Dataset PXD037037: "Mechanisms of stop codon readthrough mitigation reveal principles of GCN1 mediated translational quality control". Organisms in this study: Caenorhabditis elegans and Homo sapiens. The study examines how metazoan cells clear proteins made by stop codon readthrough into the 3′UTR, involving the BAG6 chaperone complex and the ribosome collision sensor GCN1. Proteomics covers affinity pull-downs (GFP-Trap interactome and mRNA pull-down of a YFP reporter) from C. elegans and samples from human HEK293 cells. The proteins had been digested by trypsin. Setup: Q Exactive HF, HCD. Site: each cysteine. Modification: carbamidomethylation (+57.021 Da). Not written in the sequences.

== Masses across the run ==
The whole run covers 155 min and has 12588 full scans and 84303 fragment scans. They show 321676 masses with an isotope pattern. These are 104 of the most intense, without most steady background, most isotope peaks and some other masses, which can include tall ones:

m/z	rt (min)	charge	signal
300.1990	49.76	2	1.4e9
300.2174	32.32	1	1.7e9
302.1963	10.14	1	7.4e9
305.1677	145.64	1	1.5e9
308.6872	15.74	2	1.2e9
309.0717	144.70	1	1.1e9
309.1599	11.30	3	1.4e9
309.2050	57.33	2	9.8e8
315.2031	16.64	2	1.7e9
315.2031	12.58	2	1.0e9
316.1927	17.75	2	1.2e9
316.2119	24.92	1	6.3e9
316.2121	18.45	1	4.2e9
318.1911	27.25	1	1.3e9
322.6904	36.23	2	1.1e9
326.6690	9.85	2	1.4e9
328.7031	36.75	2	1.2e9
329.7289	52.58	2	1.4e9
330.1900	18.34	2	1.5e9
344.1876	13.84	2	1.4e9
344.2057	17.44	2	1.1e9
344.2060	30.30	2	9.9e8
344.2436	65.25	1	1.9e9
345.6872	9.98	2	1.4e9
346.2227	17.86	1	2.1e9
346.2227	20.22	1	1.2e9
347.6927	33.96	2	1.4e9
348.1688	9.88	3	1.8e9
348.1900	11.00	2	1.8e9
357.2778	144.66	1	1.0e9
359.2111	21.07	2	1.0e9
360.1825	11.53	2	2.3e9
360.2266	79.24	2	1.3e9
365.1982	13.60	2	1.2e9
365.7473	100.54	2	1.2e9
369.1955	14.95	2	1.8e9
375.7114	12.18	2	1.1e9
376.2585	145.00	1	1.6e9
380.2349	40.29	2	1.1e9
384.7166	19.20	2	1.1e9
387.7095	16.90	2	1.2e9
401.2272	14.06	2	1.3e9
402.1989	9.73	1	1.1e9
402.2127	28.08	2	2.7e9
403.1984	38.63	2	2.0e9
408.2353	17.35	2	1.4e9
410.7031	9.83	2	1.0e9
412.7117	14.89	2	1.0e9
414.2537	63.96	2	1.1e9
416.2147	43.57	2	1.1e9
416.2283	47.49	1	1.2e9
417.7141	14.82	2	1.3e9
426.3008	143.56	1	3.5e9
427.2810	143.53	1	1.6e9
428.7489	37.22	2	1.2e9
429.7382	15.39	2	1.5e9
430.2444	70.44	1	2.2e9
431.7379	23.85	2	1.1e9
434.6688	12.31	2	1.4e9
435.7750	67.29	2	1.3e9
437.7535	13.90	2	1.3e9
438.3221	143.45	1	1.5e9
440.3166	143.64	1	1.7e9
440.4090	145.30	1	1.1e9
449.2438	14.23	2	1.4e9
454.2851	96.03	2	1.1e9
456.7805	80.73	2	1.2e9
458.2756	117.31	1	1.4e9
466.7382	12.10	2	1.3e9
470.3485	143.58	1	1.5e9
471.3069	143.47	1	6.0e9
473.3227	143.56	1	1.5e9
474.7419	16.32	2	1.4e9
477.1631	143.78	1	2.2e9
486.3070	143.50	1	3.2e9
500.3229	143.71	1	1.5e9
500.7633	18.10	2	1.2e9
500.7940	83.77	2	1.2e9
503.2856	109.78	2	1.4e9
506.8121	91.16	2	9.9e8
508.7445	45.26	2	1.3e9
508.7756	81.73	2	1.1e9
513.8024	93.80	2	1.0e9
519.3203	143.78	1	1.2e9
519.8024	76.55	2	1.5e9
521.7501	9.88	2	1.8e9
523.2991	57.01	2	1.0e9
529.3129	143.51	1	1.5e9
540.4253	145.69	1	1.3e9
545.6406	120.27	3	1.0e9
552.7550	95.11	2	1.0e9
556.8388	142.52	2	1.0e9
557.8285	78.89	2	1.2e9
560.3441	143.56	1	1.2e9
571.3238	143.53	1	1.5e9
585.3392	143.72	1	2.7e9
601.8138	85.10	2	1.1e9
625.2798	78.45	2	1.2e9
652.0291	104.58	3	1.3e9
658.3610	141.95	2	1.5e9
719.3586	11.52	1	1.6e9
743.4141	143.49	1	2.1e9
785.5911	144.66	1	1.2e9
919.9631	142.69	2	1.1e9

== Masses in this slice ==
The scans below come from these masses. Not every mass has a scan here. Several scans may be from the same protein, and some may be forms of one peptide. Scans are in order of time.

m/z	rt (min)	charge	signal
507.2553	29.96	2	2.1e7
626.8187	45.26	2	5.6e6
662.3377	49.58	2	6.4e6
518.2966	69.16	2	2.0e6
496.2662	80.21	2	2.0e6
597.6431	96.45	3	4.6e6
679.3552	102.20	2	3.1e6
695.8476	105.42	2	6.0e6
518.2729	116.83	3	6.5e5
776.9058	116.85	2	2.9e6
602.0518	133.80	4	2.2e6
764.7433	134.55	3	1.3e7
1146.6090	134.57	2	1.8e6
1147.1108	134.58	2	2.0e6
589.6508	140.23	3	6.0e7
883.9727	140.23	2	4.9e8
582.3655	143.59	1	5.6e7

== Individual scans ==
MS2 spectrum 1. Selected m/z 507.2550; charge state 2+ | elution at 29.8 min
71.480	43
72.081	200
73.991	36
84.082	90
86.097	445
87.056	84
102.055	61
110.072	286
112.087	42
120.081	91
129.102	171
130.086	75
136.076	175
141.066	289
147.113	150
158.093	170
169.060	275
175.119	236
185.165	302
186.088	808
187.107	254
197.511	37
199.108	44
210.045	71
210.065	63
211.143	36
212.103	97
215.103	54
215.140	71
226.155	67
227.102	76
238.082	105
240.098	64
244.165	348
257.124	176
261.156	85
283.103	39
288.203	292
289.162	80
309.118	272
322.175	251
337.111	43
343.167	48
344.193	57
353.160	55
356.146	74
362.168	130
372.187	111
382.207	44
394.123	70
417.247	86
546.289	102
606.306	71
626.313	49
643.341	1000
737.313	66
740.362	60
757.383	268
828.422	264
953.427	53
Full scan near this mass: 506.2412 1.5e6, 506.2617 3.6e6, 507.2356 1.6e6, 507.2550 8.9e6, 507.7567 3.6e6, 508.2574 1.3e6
Plausible peptides:
* ANANPEELR (confidence 0.99)
Identified fragments: 175.119: y1, 288.203: y2, 417.247: y3, 546.289: y4, 643.341: y5, 322.175: y5^2+, 757.383: y6, 828.422: y7, 186.088: b2, 257.124: b3, 626.313: y5-17, 740.362: y6-17, 169.060: b2-17, 240.098: b3-17, 353.160: b4-18, 158.093: a2, 199.108: internal PE-28, 212.103: internal NP, 227.102: internal PE, 356.146: internal PEE, 86.097: imm(L/I), 87.056: imm(N), 102.055: imm(E), 112.087: imm(R-17)

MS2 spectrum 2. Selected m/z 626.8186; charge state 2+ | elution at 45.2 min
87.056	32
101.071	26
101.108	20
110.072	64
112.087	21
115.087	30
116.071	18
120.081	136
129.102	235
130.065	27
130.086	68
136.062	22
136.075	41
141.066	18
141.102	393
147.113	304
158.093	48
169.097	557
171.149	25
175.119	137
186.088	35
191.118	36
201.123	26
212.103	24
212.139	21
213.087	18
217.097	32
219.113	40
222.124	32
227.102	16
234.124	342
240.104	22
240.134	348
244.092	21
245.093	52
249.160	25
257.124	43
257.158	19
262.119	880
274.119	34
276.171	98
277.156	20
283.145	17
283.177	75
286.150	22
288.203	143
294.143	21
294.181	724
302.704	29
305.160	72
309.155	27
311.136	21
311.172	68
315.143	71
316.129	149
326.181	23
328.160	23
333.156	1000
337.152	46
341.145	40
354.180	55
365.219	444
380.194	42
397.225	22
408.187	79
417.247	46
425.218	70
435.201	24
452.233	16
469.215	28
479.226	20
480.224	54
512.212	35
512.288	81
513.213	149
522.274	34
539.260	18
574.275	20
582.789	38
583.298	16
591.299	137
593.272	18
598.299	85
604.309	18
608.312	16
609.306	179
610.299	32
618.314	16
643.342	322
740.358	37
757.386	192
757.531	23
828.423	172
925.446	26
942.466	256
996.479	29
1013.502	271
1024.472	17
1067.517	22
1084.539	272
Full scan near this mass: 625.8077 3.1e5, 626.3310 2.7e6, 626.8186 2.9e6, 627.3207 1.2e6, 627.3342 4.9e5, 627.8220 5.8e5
Against scan 1, this peptide measures about 239.13 Da heavier. The peaks in common include scan 1's y1, y2, y3, y5, y6 and y7. Moved by the same mass: scan 1's b2 to 425.218 (b5 here).
Plausible peptides:
* APAANANPEELR (confidence 0.99)
Identified fragments: 175.119: y1, 288.203: y2, 417.247: y3, 643.342: y5, 757.386: y6, 828.423: y7, 942.466: y8, 1013.502: y9, 1084.539: y10, 591.299: y11^2+, 169.097: b2, 240.134: b3, 311.172: b4, 425.218: b5, 610.299: b7, 158.093: y1-17, 740.358: y6-17, 925.446: y8-17, 996.479: y9-17, 1067.517: y10-17, 582.789: y11-17^2+, 222.124: b3-18, 408.187: b5-17, 479.226: b6-17, 593.272: b7-17, 141.102: a2, 212.139: a3, 283.177: a4, 257.124: internal AAN, 328.160: internal AANA, 341.145: internal NPE, 354.180: internal PAAN, 539.260: internal PAANAN, 87.056: imm(N), 112.087: imm(R-17)

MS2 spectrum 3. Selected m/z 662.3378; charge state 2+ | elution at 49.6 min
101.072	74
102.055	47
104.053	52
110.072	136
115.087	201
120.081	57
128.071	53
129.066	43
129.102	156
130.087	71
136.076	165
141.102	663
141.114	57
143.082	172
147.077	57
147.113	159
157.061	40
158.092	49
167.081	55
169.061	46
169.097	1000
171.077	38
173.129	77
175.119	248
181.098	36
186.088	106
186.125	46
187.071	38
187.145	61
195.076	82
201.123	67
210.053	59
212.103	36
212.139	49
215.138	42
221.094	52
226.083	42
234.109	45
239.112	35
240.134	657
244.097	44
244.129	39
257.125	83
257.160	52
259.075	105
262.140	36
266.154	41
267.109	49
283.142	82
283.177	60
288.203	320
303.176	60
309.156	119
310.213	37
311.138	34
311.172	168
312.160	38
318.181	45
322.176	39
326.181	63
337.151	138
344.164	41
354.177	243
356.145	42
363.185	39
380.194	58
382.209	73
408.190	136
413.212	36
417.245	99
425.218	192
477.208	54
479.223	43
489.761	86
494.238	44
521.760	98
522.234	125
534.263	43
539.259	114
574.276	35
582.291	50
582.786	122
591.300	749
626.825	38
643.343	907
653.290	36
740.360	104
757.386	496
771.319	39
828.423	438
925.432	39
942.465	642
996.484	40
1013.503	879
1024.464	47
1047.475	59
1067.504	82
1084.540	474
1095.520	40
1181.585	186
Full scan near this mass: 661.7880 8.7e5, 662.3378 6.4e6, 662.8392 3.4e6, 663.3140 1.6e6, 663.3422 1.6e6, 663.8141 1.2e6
Compared with scan 2, the neutral mass is about 71.04 Da heavier. Recurring here: scan 2's y3, y5, y6, y7, y8, y9, y10 and y11^2+. Shifted by that mass: scan 2's b2 to 240.134 (b3 here), b3 to 311.172 (b4 here), b4 to 382.209 (b5 here).
Plausible peptides:
* AAPAANANPEELR (confidence 0.99)
Identified fragments: 175.119: y1, 288.203: y2, 417.245: y3, 643.343: y5, 757.386: y6, 828.423: y7, 942.465: y8, 1013.503: y9, 1084.540: y10, 1181.585: y11, 591.300: y11^2+, 143.082: b2, 240.134: b3, 311.172: b4, 382.209: b5, 158.092: y1-17, 740.360: y6-17, 925.432: y8-17, 996.484: y9-17, 1067.504: y10-17, 534.263: y10-17^2+, 582.291: y11-18^2+, 582.786: y11-17^2+, 479.223: b6-17, 115.087: a2, 212.139: a3, 283.177: a4, 141.102: internal AP-28, 169.097: internal AP, 186.088: internal AN, 212.103: internal NP, 257.125: internal AAN, 283.142: internal ANP, 354.177: internal PAAN, 356.145: internal PEE, 425.218: internal PAANA, 539.259: internal PAANAN, 102.055: imm(E)

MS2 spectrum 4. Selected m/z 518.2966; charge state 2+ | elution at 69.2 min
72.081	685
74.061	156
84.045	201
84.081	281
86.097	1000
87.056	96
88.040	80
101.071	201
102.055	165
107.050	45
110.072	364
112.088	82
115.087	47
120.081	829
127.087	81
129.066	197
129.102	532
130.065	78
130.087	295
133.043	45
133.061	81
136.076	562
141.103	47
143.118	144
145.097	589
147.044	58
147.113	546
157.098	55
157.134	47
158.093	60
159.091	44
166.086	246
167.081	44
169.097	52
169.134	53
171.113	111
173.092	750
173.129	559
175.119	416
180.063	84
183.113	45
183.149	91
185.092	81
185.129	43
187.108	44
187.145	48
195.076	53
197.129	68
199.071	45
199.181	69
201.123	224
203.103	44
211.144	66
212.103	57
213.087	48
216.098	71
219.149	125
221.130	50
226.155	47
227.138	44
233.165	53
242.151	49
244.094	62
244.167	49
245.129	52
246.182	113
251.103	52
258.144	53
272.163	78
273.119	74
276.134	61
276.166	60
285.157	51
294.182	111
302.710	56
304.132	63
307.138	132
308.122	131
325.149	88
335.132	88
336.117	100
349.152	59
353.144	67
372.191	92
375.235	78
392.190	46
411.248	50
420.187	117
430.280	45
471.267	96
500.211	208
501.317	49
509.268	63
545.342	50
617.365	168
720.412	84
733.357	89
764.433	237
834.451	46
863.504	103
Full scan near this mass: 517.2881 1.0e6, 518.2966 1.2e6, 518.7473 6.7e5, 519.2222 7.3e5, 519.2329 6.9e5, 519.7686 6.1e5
Plausible peptides:
* TAVFSNAVVK (confidence 0.98)
Identified fragments: 147.113: y1, 246.182: y2, 617.365: y6, 764.433: y7, 863.504: y8, 173.092: b2, 272.163: b3, 129.102: y1-18, 130.087: y1-17, 74.061: a1, 145.097: a2, 244.167: a3, 273.119: internal SNA, 285.157: internal NAV, 349.152: internal FSN, 372.191: internal SNAV, 420.187: internal FSNA, 72.081: imm(V), 84.081: imm(K-17), 87.056: imm(N), 120.081: imm(F)

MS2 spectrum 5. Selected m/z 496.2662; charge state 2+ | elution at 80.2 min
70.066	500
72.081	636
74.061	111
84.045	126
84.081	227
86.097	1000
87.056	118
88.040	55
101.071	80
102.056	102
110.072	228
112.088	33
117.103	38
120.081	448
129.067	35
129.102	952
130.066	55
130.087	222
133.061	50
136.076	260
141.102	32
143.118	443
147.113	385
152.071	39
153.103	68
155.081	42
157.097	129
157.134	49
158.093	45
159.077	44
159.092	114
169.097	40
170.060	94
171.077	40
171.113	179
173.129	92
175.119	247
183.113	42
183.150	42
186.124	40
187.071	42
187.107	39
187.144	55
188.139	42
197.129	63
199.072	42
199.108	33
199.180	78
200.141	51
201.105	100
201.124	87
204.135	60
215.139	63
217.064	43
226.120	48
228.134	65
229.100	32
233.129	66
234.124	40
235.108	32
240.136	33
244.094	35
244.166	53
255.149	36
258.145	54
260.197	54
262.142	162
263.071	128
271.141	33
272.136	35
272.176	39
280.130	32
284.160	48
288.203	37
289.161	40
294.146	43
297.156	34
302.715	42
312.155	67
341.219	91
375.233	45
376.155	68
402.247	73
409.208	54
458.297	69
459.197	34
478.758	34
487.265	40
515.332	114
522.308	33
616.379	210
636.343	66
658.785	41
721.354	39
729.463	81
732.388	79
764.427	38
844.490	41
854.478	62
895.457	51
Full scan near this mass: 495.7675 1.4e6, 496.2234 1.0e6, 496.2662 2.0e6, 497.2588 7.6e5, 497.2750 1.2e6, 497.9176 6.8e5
Plausible peptides:
* M[Oxidation]DLTLLNR (confidence 0.99)
Identified fragments: 175.119: y1, 289.161: y2, 402.247: y3, 515.332: y4, 616.379: y5, 729.463: y6, 844.490: y7, 263.071: b2, 376.155: b3, 158.093: y1-17, 272.136: y2-17, 199.072: b2-64, 312.155: b3-64, 487.265: precursor-18^2+, 74.061: imm(T), 86.097: imm(L/I), 87.056: imm(N), 88.040: imm(D), 112.088: imm(R-17)

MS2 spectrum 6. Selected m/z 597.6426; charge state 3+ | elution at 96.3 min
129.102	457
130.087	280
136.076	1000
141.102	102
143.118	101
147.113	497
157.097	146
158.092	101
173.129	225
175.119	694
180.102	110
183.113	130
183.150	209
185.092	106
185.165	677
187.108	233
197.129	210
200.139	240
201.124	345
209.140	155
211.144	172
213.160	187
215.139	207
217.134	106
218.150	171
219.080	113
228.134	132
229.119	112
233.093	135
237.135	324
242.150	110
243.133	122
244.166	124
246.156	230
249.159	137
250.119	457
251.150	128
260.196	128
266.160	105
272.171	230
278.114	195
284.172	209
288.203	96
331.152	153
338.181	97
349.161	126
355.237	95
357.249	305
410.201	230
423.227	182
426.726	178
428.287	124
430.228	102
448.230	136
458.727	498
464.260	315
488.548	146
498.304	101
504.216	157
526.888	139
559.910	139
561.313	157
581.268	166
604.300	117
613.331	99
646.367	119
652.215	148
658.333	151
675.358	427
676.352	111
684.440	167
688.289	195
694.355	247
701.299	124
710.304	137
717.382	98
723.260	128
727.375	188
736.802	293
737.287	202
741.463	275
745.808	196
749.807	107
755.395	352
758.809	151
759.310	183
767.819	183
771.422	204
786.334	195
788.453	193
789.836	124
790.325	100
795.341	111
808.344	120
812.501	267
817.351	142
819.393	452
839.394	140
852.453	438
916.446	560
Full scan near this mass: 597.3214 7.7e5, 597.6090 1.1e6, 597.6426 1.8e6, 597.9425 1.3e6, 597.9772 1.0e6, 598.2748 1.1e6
Plausible peptides:
* NPHVLNISPPLDM[Oxidation]EAK (confidence 0.99)
Identified fragments: 147.113: y1, 218.150: y2, 819.393: y7, 410.201: y7^2+, 916.446: y8, 458.727: y8^2+, 349.161: b3, 448.230: b4, 561.313: b5, 675.358: b6, 338.181: b6^2+, 129.102: y1-18, 130.087: y1-17, 200.139: y2-18, 201.124: y2-17, 430.228: y4-64, 755.395: y7-64, 852.453: y8-64, 426.726: y8-64^2+, 331.152: b3-18, 658.333: b6-17, 771.422: b7-17, 423.227: internal PPLD, 464.260: internal HVLN

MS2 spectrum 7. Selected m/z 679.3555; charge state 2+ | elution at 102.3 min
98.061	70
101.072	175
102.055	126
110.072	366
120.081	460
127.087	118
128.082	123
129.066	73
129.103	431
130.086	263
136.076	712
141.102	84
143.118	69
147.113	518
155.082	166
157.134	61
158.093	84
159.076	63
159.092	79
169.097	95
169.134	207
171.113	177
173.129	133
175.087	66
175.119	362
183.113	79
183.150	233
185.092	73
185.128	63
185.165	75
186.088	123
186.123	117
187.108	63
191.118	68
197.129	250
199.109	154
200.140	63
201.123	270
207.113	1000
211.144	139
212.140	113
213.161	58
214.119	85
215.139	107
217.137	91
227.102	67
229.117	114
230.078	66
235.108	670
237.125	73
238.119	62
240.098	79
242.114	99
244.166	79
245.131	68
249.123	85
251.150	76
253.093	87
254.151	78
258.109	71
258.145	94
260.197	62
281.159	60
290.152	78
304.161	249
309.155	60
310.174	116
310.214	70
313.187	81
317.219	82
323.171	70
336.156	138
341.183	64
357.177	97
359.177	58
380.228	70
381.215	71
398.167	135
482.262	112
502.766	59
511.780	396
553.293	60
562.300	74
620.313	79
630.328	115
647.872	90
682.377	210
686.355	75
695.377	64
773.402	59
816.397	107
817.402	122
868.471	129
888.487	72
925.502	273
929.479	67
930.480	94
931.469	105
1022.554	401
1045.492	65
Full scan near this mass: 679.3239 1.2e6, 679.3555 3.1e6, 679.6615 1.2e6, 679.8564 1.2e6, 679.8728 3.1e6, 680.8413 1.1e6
Plausible peptides:
* SFTPGSVSLTAYK (confidence 0.99)
Identified fragments: 147.113: y1, 310.174: y2, 381.215: y3, 482.262: y4, 682.377: y6, 868.471: y8, 925.502: y9, 1022.554: y10, 511.780: y10^2+, 562.300: y11^2+, 235.108: b2, 336.156: b3, 129.103: y1-18, 130.086: y1-17, 553.293: y11-18^2+, 207.113: a2, 242.114: internal PGS, 341.183: internal PGSV, 120.081: imm(F), 136.076: imm(Y)

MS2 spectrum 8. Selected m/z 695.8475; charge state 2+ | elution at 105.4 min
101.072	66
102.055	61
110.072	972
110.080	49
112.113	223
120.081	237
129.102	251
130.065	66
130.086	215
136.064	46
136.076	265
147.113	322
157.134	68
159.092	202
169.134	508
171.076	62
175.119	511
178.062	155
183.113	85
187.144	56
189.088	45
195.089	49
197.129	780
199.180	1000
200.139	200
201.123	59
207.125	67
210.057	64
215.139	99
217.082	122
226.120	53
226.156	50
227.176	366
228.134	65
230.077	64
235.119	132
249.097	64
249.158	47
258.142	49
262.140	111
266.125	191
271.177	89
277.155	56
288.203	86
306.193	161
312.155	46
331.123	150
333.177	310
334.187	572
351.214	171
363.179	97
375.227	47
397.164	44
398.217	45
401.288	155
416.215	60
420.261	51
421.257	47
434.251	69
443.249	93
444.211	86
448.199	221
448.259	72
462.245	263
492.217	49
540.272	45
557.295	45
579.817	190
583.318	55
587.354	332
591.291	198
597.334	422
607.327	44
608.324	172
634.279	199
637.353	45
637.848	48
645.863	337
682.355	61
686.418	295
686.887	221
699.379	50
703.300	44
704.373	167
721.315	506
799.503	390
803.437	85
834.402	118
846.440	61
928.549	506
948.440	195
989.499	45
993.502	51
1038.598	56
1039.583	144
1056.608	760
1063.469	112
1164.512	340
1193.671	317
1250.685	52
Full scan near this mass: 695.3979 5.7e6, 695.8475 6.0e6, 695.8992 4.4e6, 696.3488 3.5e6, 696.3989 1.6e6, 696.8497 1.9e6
Plausible peptides:
* LLTDNISWDGEK (confidence 0.99)
Identified fragments: 147.113: y1, 333.177: y3, 448.199: y4, 634.279: y5, 721.315: y6, 834.402: y7, 948.440: y8, 1063.469: y9, 1164.512: y10, 227.176: b2, 443.249: b4, 557.295: b5, 129.102: y1-18, 130.086: y1-17, 258.142: y2-18, 703.300: y6-18, 540.272: b5-17, 199.180: a2, 331.123: internal TDN, 444.211: internal LTDN, 102.055: imm(E), 159.092: imm(W)

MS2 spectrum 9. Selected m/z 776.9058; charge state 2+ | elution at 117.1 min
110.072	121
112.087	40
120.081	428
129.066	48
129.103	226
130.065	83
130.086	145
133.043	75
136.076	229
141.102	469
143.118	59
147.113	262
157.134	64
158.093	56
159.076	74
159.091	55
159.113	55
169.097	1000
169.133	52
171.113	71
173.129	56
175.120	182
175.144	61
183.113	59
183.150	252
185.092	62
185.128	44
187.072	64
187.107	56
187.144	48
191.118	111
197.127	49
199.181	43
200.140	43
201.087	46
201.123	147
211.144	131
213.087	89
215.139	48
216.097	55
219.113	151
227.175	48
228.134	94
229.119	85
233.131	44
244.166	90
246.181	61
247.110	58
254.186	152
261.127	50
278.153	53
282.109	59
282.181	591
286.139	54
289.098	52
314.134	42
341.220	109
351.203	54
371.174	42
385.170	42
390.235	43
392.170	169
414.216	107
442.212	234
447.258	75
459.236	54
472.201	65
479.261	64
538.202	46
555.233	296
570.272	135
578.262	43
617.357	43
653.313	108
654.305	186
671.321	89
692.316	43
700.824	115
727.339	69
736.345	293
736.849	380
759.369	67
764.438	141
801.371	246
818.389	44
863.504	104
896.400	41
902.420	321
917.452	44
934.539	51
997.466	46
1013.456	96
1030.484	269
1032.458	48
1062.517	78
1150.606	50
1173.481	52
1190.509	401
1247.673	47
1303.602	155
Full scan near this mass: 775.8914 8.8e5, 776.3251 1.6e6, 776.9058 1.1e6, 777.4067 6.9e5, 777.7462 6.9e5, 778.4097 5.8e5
Relative to scan 4, this peptide measures about 517.22 Da heavier. Shared peaks include that scan's y1, y2, y6, y7 and y8.
Plausible peptides:
* FASPDTAVFSNAVVK (confidence 0.90)
Identified fragments: 147.113: y1, 246.181: y2, 617.357: y6, 764.438: y7, 863.504: y8, 934.539: y9, 1150.606: y11, 1247.673: y12, 219.113: b2, 129.103: y1-18, 130.086: y1-17, 191.118: a2, 278.153: a3, 120.081: imm(F)

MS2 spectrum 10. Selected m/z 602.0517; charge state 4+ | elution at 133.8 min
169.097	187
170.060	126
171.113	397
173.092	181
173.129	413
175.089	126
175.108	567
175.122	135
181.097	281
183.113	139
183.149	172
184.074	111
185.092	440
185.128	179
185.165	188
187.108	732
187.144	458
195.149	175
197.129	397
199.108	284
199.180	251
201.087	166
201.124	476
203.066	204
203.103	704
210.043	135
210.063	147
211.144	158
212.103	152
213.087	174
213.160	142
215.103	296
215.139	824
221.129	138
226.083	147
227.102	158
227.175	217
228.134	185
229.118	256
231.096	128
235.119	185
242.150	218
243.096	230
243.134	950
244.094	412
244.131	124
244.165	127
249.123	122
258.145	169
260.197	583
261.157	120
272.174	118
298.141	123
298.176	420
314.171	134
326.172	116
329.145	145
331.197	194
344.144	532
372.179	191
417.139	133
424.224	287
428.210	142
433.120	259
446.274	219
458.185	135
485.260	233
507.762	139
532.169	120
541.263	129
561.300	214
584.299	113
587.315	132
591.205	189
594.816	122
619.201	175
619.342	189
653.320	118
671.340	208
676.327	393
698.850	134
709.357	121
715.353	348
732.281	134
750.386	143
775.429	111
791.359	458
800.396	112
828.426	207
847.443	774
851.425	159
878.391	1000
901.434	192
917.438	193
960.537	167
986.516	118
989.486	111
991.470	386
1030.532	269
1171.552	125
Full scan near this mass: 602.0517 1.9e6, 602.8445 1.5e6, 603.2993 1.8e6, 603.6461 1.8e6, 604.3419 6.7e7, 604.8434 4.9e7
Plausible peptides:
* TTITEPHHIWPTLSDDDWIK (confidence 0.99)
Identified fragments: 260.197: y2, 446.274: y3, 561.300: y4, 676.327: y5, 791.359: y6, 878.391: y7, 991.470: y8, 203.103: b2, 917.438: b8, 1030.532: b9, 1171.552: y10-18, 185.092: b2-18, 298.176: b3-18, 698.850: b12-18^2+, 175.108: a2, 372.179: internal PHH, 417.139: internal DDW, 433.120: internal SDDD, 485.260: internal PHHI, 532.169: internal DDDW, 671.340: internal PHHIW

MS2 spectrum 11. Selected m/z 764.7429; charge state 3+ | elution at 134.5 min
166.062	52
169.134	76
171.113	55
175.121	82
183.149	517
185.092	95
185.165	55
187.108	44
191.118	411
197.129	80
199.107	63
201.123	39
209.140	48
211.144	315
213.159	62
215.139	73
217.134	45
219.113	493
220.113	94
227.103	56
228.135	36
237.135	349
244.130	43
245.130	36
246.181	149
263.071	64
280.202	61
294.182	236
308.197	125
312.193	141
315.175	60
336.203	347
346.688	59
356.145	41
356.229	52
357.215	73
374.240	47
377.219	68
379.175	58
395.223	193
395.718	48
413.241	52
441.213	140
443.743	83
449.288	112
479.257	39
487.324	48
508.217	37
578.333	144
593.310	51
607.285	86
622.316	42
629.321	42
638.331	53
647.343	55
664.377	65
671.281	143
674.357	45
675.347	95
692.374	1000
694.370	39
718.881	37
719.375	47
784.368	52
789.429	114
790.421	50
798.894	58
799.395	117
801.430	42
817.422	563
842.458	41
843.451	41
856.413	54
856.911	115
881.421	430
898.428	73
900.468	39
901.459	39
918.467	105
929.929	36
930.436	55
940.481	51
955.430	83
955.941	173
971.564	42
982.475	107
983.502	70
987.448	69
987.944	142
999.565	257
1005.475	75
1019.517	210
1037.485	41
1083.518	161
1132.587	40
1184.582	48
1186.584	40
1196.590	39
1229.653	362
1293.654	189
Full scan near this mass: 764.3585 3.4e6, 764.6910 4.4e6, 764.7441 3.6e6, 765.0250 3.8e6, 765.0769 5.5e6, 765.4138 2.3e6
Plausible peptides:
* VHVIENPPIPLTTPIYEGM[Oxidation]R (confidence 0.99)
Identified fragments: 175.121: y1, 379.175: y3, 508.217: y4, 671.281: y5, 784.368: y6, 881.421: y7, 441.213: y7^2+, 982.475: y8, 1083.518: y9, 1196.590: y10, 1293.654: y11, 237.135: b2, 336.203: b3, 449.288: b4, 578.333: b5, 692.374: b6, 346.688: b6^2+, 789.429: b7, 395.223: b7^2+, 443.743: b8^2+, 999.565: b9, 315.175: y3-64, 607.285: y5-64, 817.422: y7-64, 918.467: y8-64, 1019.517: y9-64, 1229.653: y11-64, 638.331: y11-18^2+, 674.357: b6-18, 675.347: b6-17, 209.140: a2, 664.377: a6, 971.564: a9, 294.182: internal PLT-18, 308.197: internal PPI, 312.193: internal PLT, 413.241: internal PLTT

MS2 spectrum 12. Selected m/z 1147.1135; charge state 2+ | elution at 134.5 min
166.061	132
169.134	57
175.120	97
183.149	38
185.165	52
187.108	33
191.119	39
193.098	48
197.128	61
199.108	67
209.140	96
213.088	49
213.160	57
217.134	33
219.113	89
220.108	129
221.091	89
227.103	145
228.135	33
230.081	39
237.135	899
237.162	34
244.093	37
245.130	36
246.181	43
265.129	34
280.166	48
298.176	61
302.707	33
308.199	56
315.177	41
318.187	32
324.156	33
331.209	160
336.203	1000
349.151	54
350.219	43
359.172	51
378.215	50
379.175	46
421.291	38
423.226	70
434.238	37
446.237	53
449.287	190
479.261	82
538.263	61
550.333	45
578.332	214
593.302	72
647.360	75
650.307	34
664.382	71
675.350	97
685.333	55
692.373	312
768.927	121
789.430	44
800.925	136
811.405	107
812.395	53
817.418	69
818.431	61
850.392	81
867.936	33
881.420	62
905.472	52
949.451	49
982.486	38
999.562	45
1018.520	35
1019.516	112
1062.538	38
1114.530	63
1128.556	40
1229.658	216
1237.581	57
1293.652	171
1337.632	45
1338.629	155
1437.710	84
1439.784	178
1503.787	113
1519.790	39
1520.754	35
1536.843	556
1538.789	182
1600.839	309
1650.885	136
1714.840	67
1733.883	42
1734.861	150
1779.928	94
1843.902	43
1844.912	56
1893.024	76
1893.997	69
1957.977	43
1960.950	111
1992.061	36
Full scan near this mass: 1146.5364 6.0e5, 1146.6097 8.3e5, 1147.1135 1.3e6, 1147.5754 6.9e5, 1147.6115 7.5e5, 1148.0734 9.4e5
Plausible peptides:
* VHVIENPPIPLTTPIYEGM[Oxidation]R as its M+1 isotope (confidence 0.99)
Identified fragments: 175.120: y1, 379.175: y3, 881.420: y7, 1293.652: y11, 1503.787: y13, 1600.839: y14, 800.925: y14^2+, 237.135: b2, 336.203: b3, 449.287: b4, 578.332: b5, 692.373: b6, 789.430: b7, 999.562: b9, 315.177: y3-64, 817.418: y7-64, 1019.516: y9-64, 1229.658: y11-64, 1439.784: y13-64, 1536.843: y14-64, 768.927: y14-64^2+, 1650.885: y15-64, 1779.928: y16-64, 1893.024: y17-64, 675.350: b6-17, 647.360: b12-17^2+, 209.140: a2, 421.291: a4, 550.333: a5, 664.382: a6, 308.199: internal PPI, 350.219: internal HVI, 479.261: internal HVIE

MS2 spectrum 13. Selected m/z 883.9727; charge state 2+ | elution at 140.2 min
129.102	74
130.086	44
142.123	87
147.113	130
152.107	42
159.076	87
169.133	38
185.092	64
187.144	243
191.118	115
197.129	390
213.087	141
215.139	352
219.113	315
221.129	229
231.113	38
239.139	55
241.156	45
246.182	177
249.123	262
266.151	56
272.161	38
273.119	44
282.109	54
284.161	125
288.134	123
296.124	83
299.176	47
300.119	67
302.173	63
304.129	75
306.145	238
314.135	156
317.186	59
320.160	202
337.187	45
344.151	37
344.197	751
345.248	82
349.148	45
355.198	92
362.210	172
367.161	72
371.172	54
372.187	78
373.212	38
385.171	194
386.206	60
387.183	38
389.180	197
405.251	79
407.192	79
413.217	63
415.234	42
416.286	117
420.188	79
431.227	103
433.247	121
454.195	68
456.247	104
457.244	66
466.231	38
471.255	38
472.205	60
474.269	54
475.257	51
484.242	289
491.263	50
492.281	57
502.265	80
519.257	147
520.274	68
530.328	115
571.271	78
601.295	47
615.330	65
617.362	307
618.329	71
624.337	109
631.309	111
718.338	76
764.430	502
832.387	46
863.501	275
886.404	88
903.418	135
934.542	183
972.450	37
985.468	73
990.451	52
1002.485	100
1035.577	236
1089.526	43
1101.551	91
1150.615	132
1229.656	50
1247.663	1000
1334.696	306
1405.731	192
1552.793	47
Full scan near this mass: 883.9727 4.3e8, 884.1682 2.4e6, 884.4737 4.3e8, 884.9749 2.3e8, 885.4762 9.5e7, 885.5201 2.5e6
Relative to scan 9, the neutral mass is about 214.13 Da heavier. Shared peaks include that scan's y1, y2, y6, y7, y8, y9, y11 and y12. Shifted by that mass: scan 9's b2 to 433.247 (b4 here).
Plausible peptides:
* LTFASPDTAVFSNAVVK (confidence 0.99)
Identified fragments: 147.113: y1, 246.182: y2, 345.248: y3, 416.286: y4, 530.328: y5, 617.362: y6, 764.430: y7, 863.501: y8, 934.542: y9, 1035.577: y10, 1150.615: y11, 1247.663: y12, 624.337: y12^2+, 1334.696: y13, 1405.731: y14, 1552.793: y15, 215.139: b2, 362.210: b3, 433.247: b4, 520.274: b5, 129.102: y1-18, 130.086: y1-17, 1229.656: y12-18, 615.330: y12-18^2+, 197.129: b2-18, 344.197: b3-18, 415.234: b4-18, 502.265: b5-18, 187.144: a2, 405.251: a4, 492.281: a5, 159.076: internal AS, 185.092: internal SP, 191.118: internal FA-28, 213.087: internal PD, 219.113: internal FA, 221.129: internal TF-28, 231.113: internal TF-18, 249.123: internal TF, 272.161: internal TAV, 273.119: internal SNA, 282.109: internal SPD-18, 288.134: internal FAS-18, 296.124: internal PDT-18, 300.119: internal SPD, 306.145: internal FAS, 314.135: internal PDT, 320.160: internal TFA, 349.148: internal FSN, 372.187: internal SNAV, 385.171: internal PDTA, 407.192: internal TFAS, 420.188: internal FSNA, 484.242: internal PDTAV, 631.309: internal PDTAVF

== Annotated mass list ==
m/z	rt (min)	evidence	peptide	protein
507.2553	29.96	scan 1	ANANPEELR	F58F12.1
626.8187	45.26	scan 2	APAANANPEELR	F58F12.1
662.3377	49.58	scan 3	AAPAANANPEELR	F58F12.1
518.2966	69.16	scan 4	TAVFSNAVVK	F58F12.1
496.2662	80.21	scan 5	M[Oxidation]DLTLLNR	prp-8
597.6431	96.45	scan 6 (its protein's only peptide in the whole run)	NPHVLNISPPLDM[Oxidation]EAK	dhs-18 (rests on one peptide)
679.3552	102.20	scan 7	SFTPGSVSLTAYK	prp-8
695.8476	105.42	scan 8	LLTDNISWDGEK	prp-8
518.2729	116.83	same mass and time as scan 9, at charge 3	FASPDTAVFSNAVVK	F58F12.1
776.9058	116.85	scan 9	FASPDTAVFSNAVVK	F58F12.1
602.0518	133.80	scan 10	TTITEPHHIWPTLSDDDWIK	prp-8
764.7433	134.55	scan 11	VHVIENPPIPLTTPIYEGM[Oxidation]R	lec-11
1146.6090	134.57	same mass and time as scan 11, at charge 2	VHVIENPPIPLTTPIYEGM[Oxidation]R	lec-11
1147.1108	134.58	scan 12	VHVIENPPIPLTTPIYEGM[Oxidation]R as its M+1 isotope	lec-11
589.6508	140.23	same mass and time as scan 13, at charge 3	LTFASPDTAVFSNAVVK	F58F12.1
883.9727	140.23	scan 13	LTFASPDTAVFSNAVVK	F58F12.1
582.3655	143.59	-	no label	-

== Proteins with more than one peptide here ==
- Scans 1, 2, 3, 4, 9 and 13: 6 peptides of ATP synthase subunit delta, mitochondrial (F58F12.1, Q09544). These scans cover residues 20-49 of its 163 residues.
- Scans 5, 7, 8 and 10: 4 peptides of Pre-mRNA-splicing factor 8 homolog (prp-8, P34369). These scans cover residues 980-987, 1952-1971, 2192-2203 and 2210-2222 of its 2329 residues.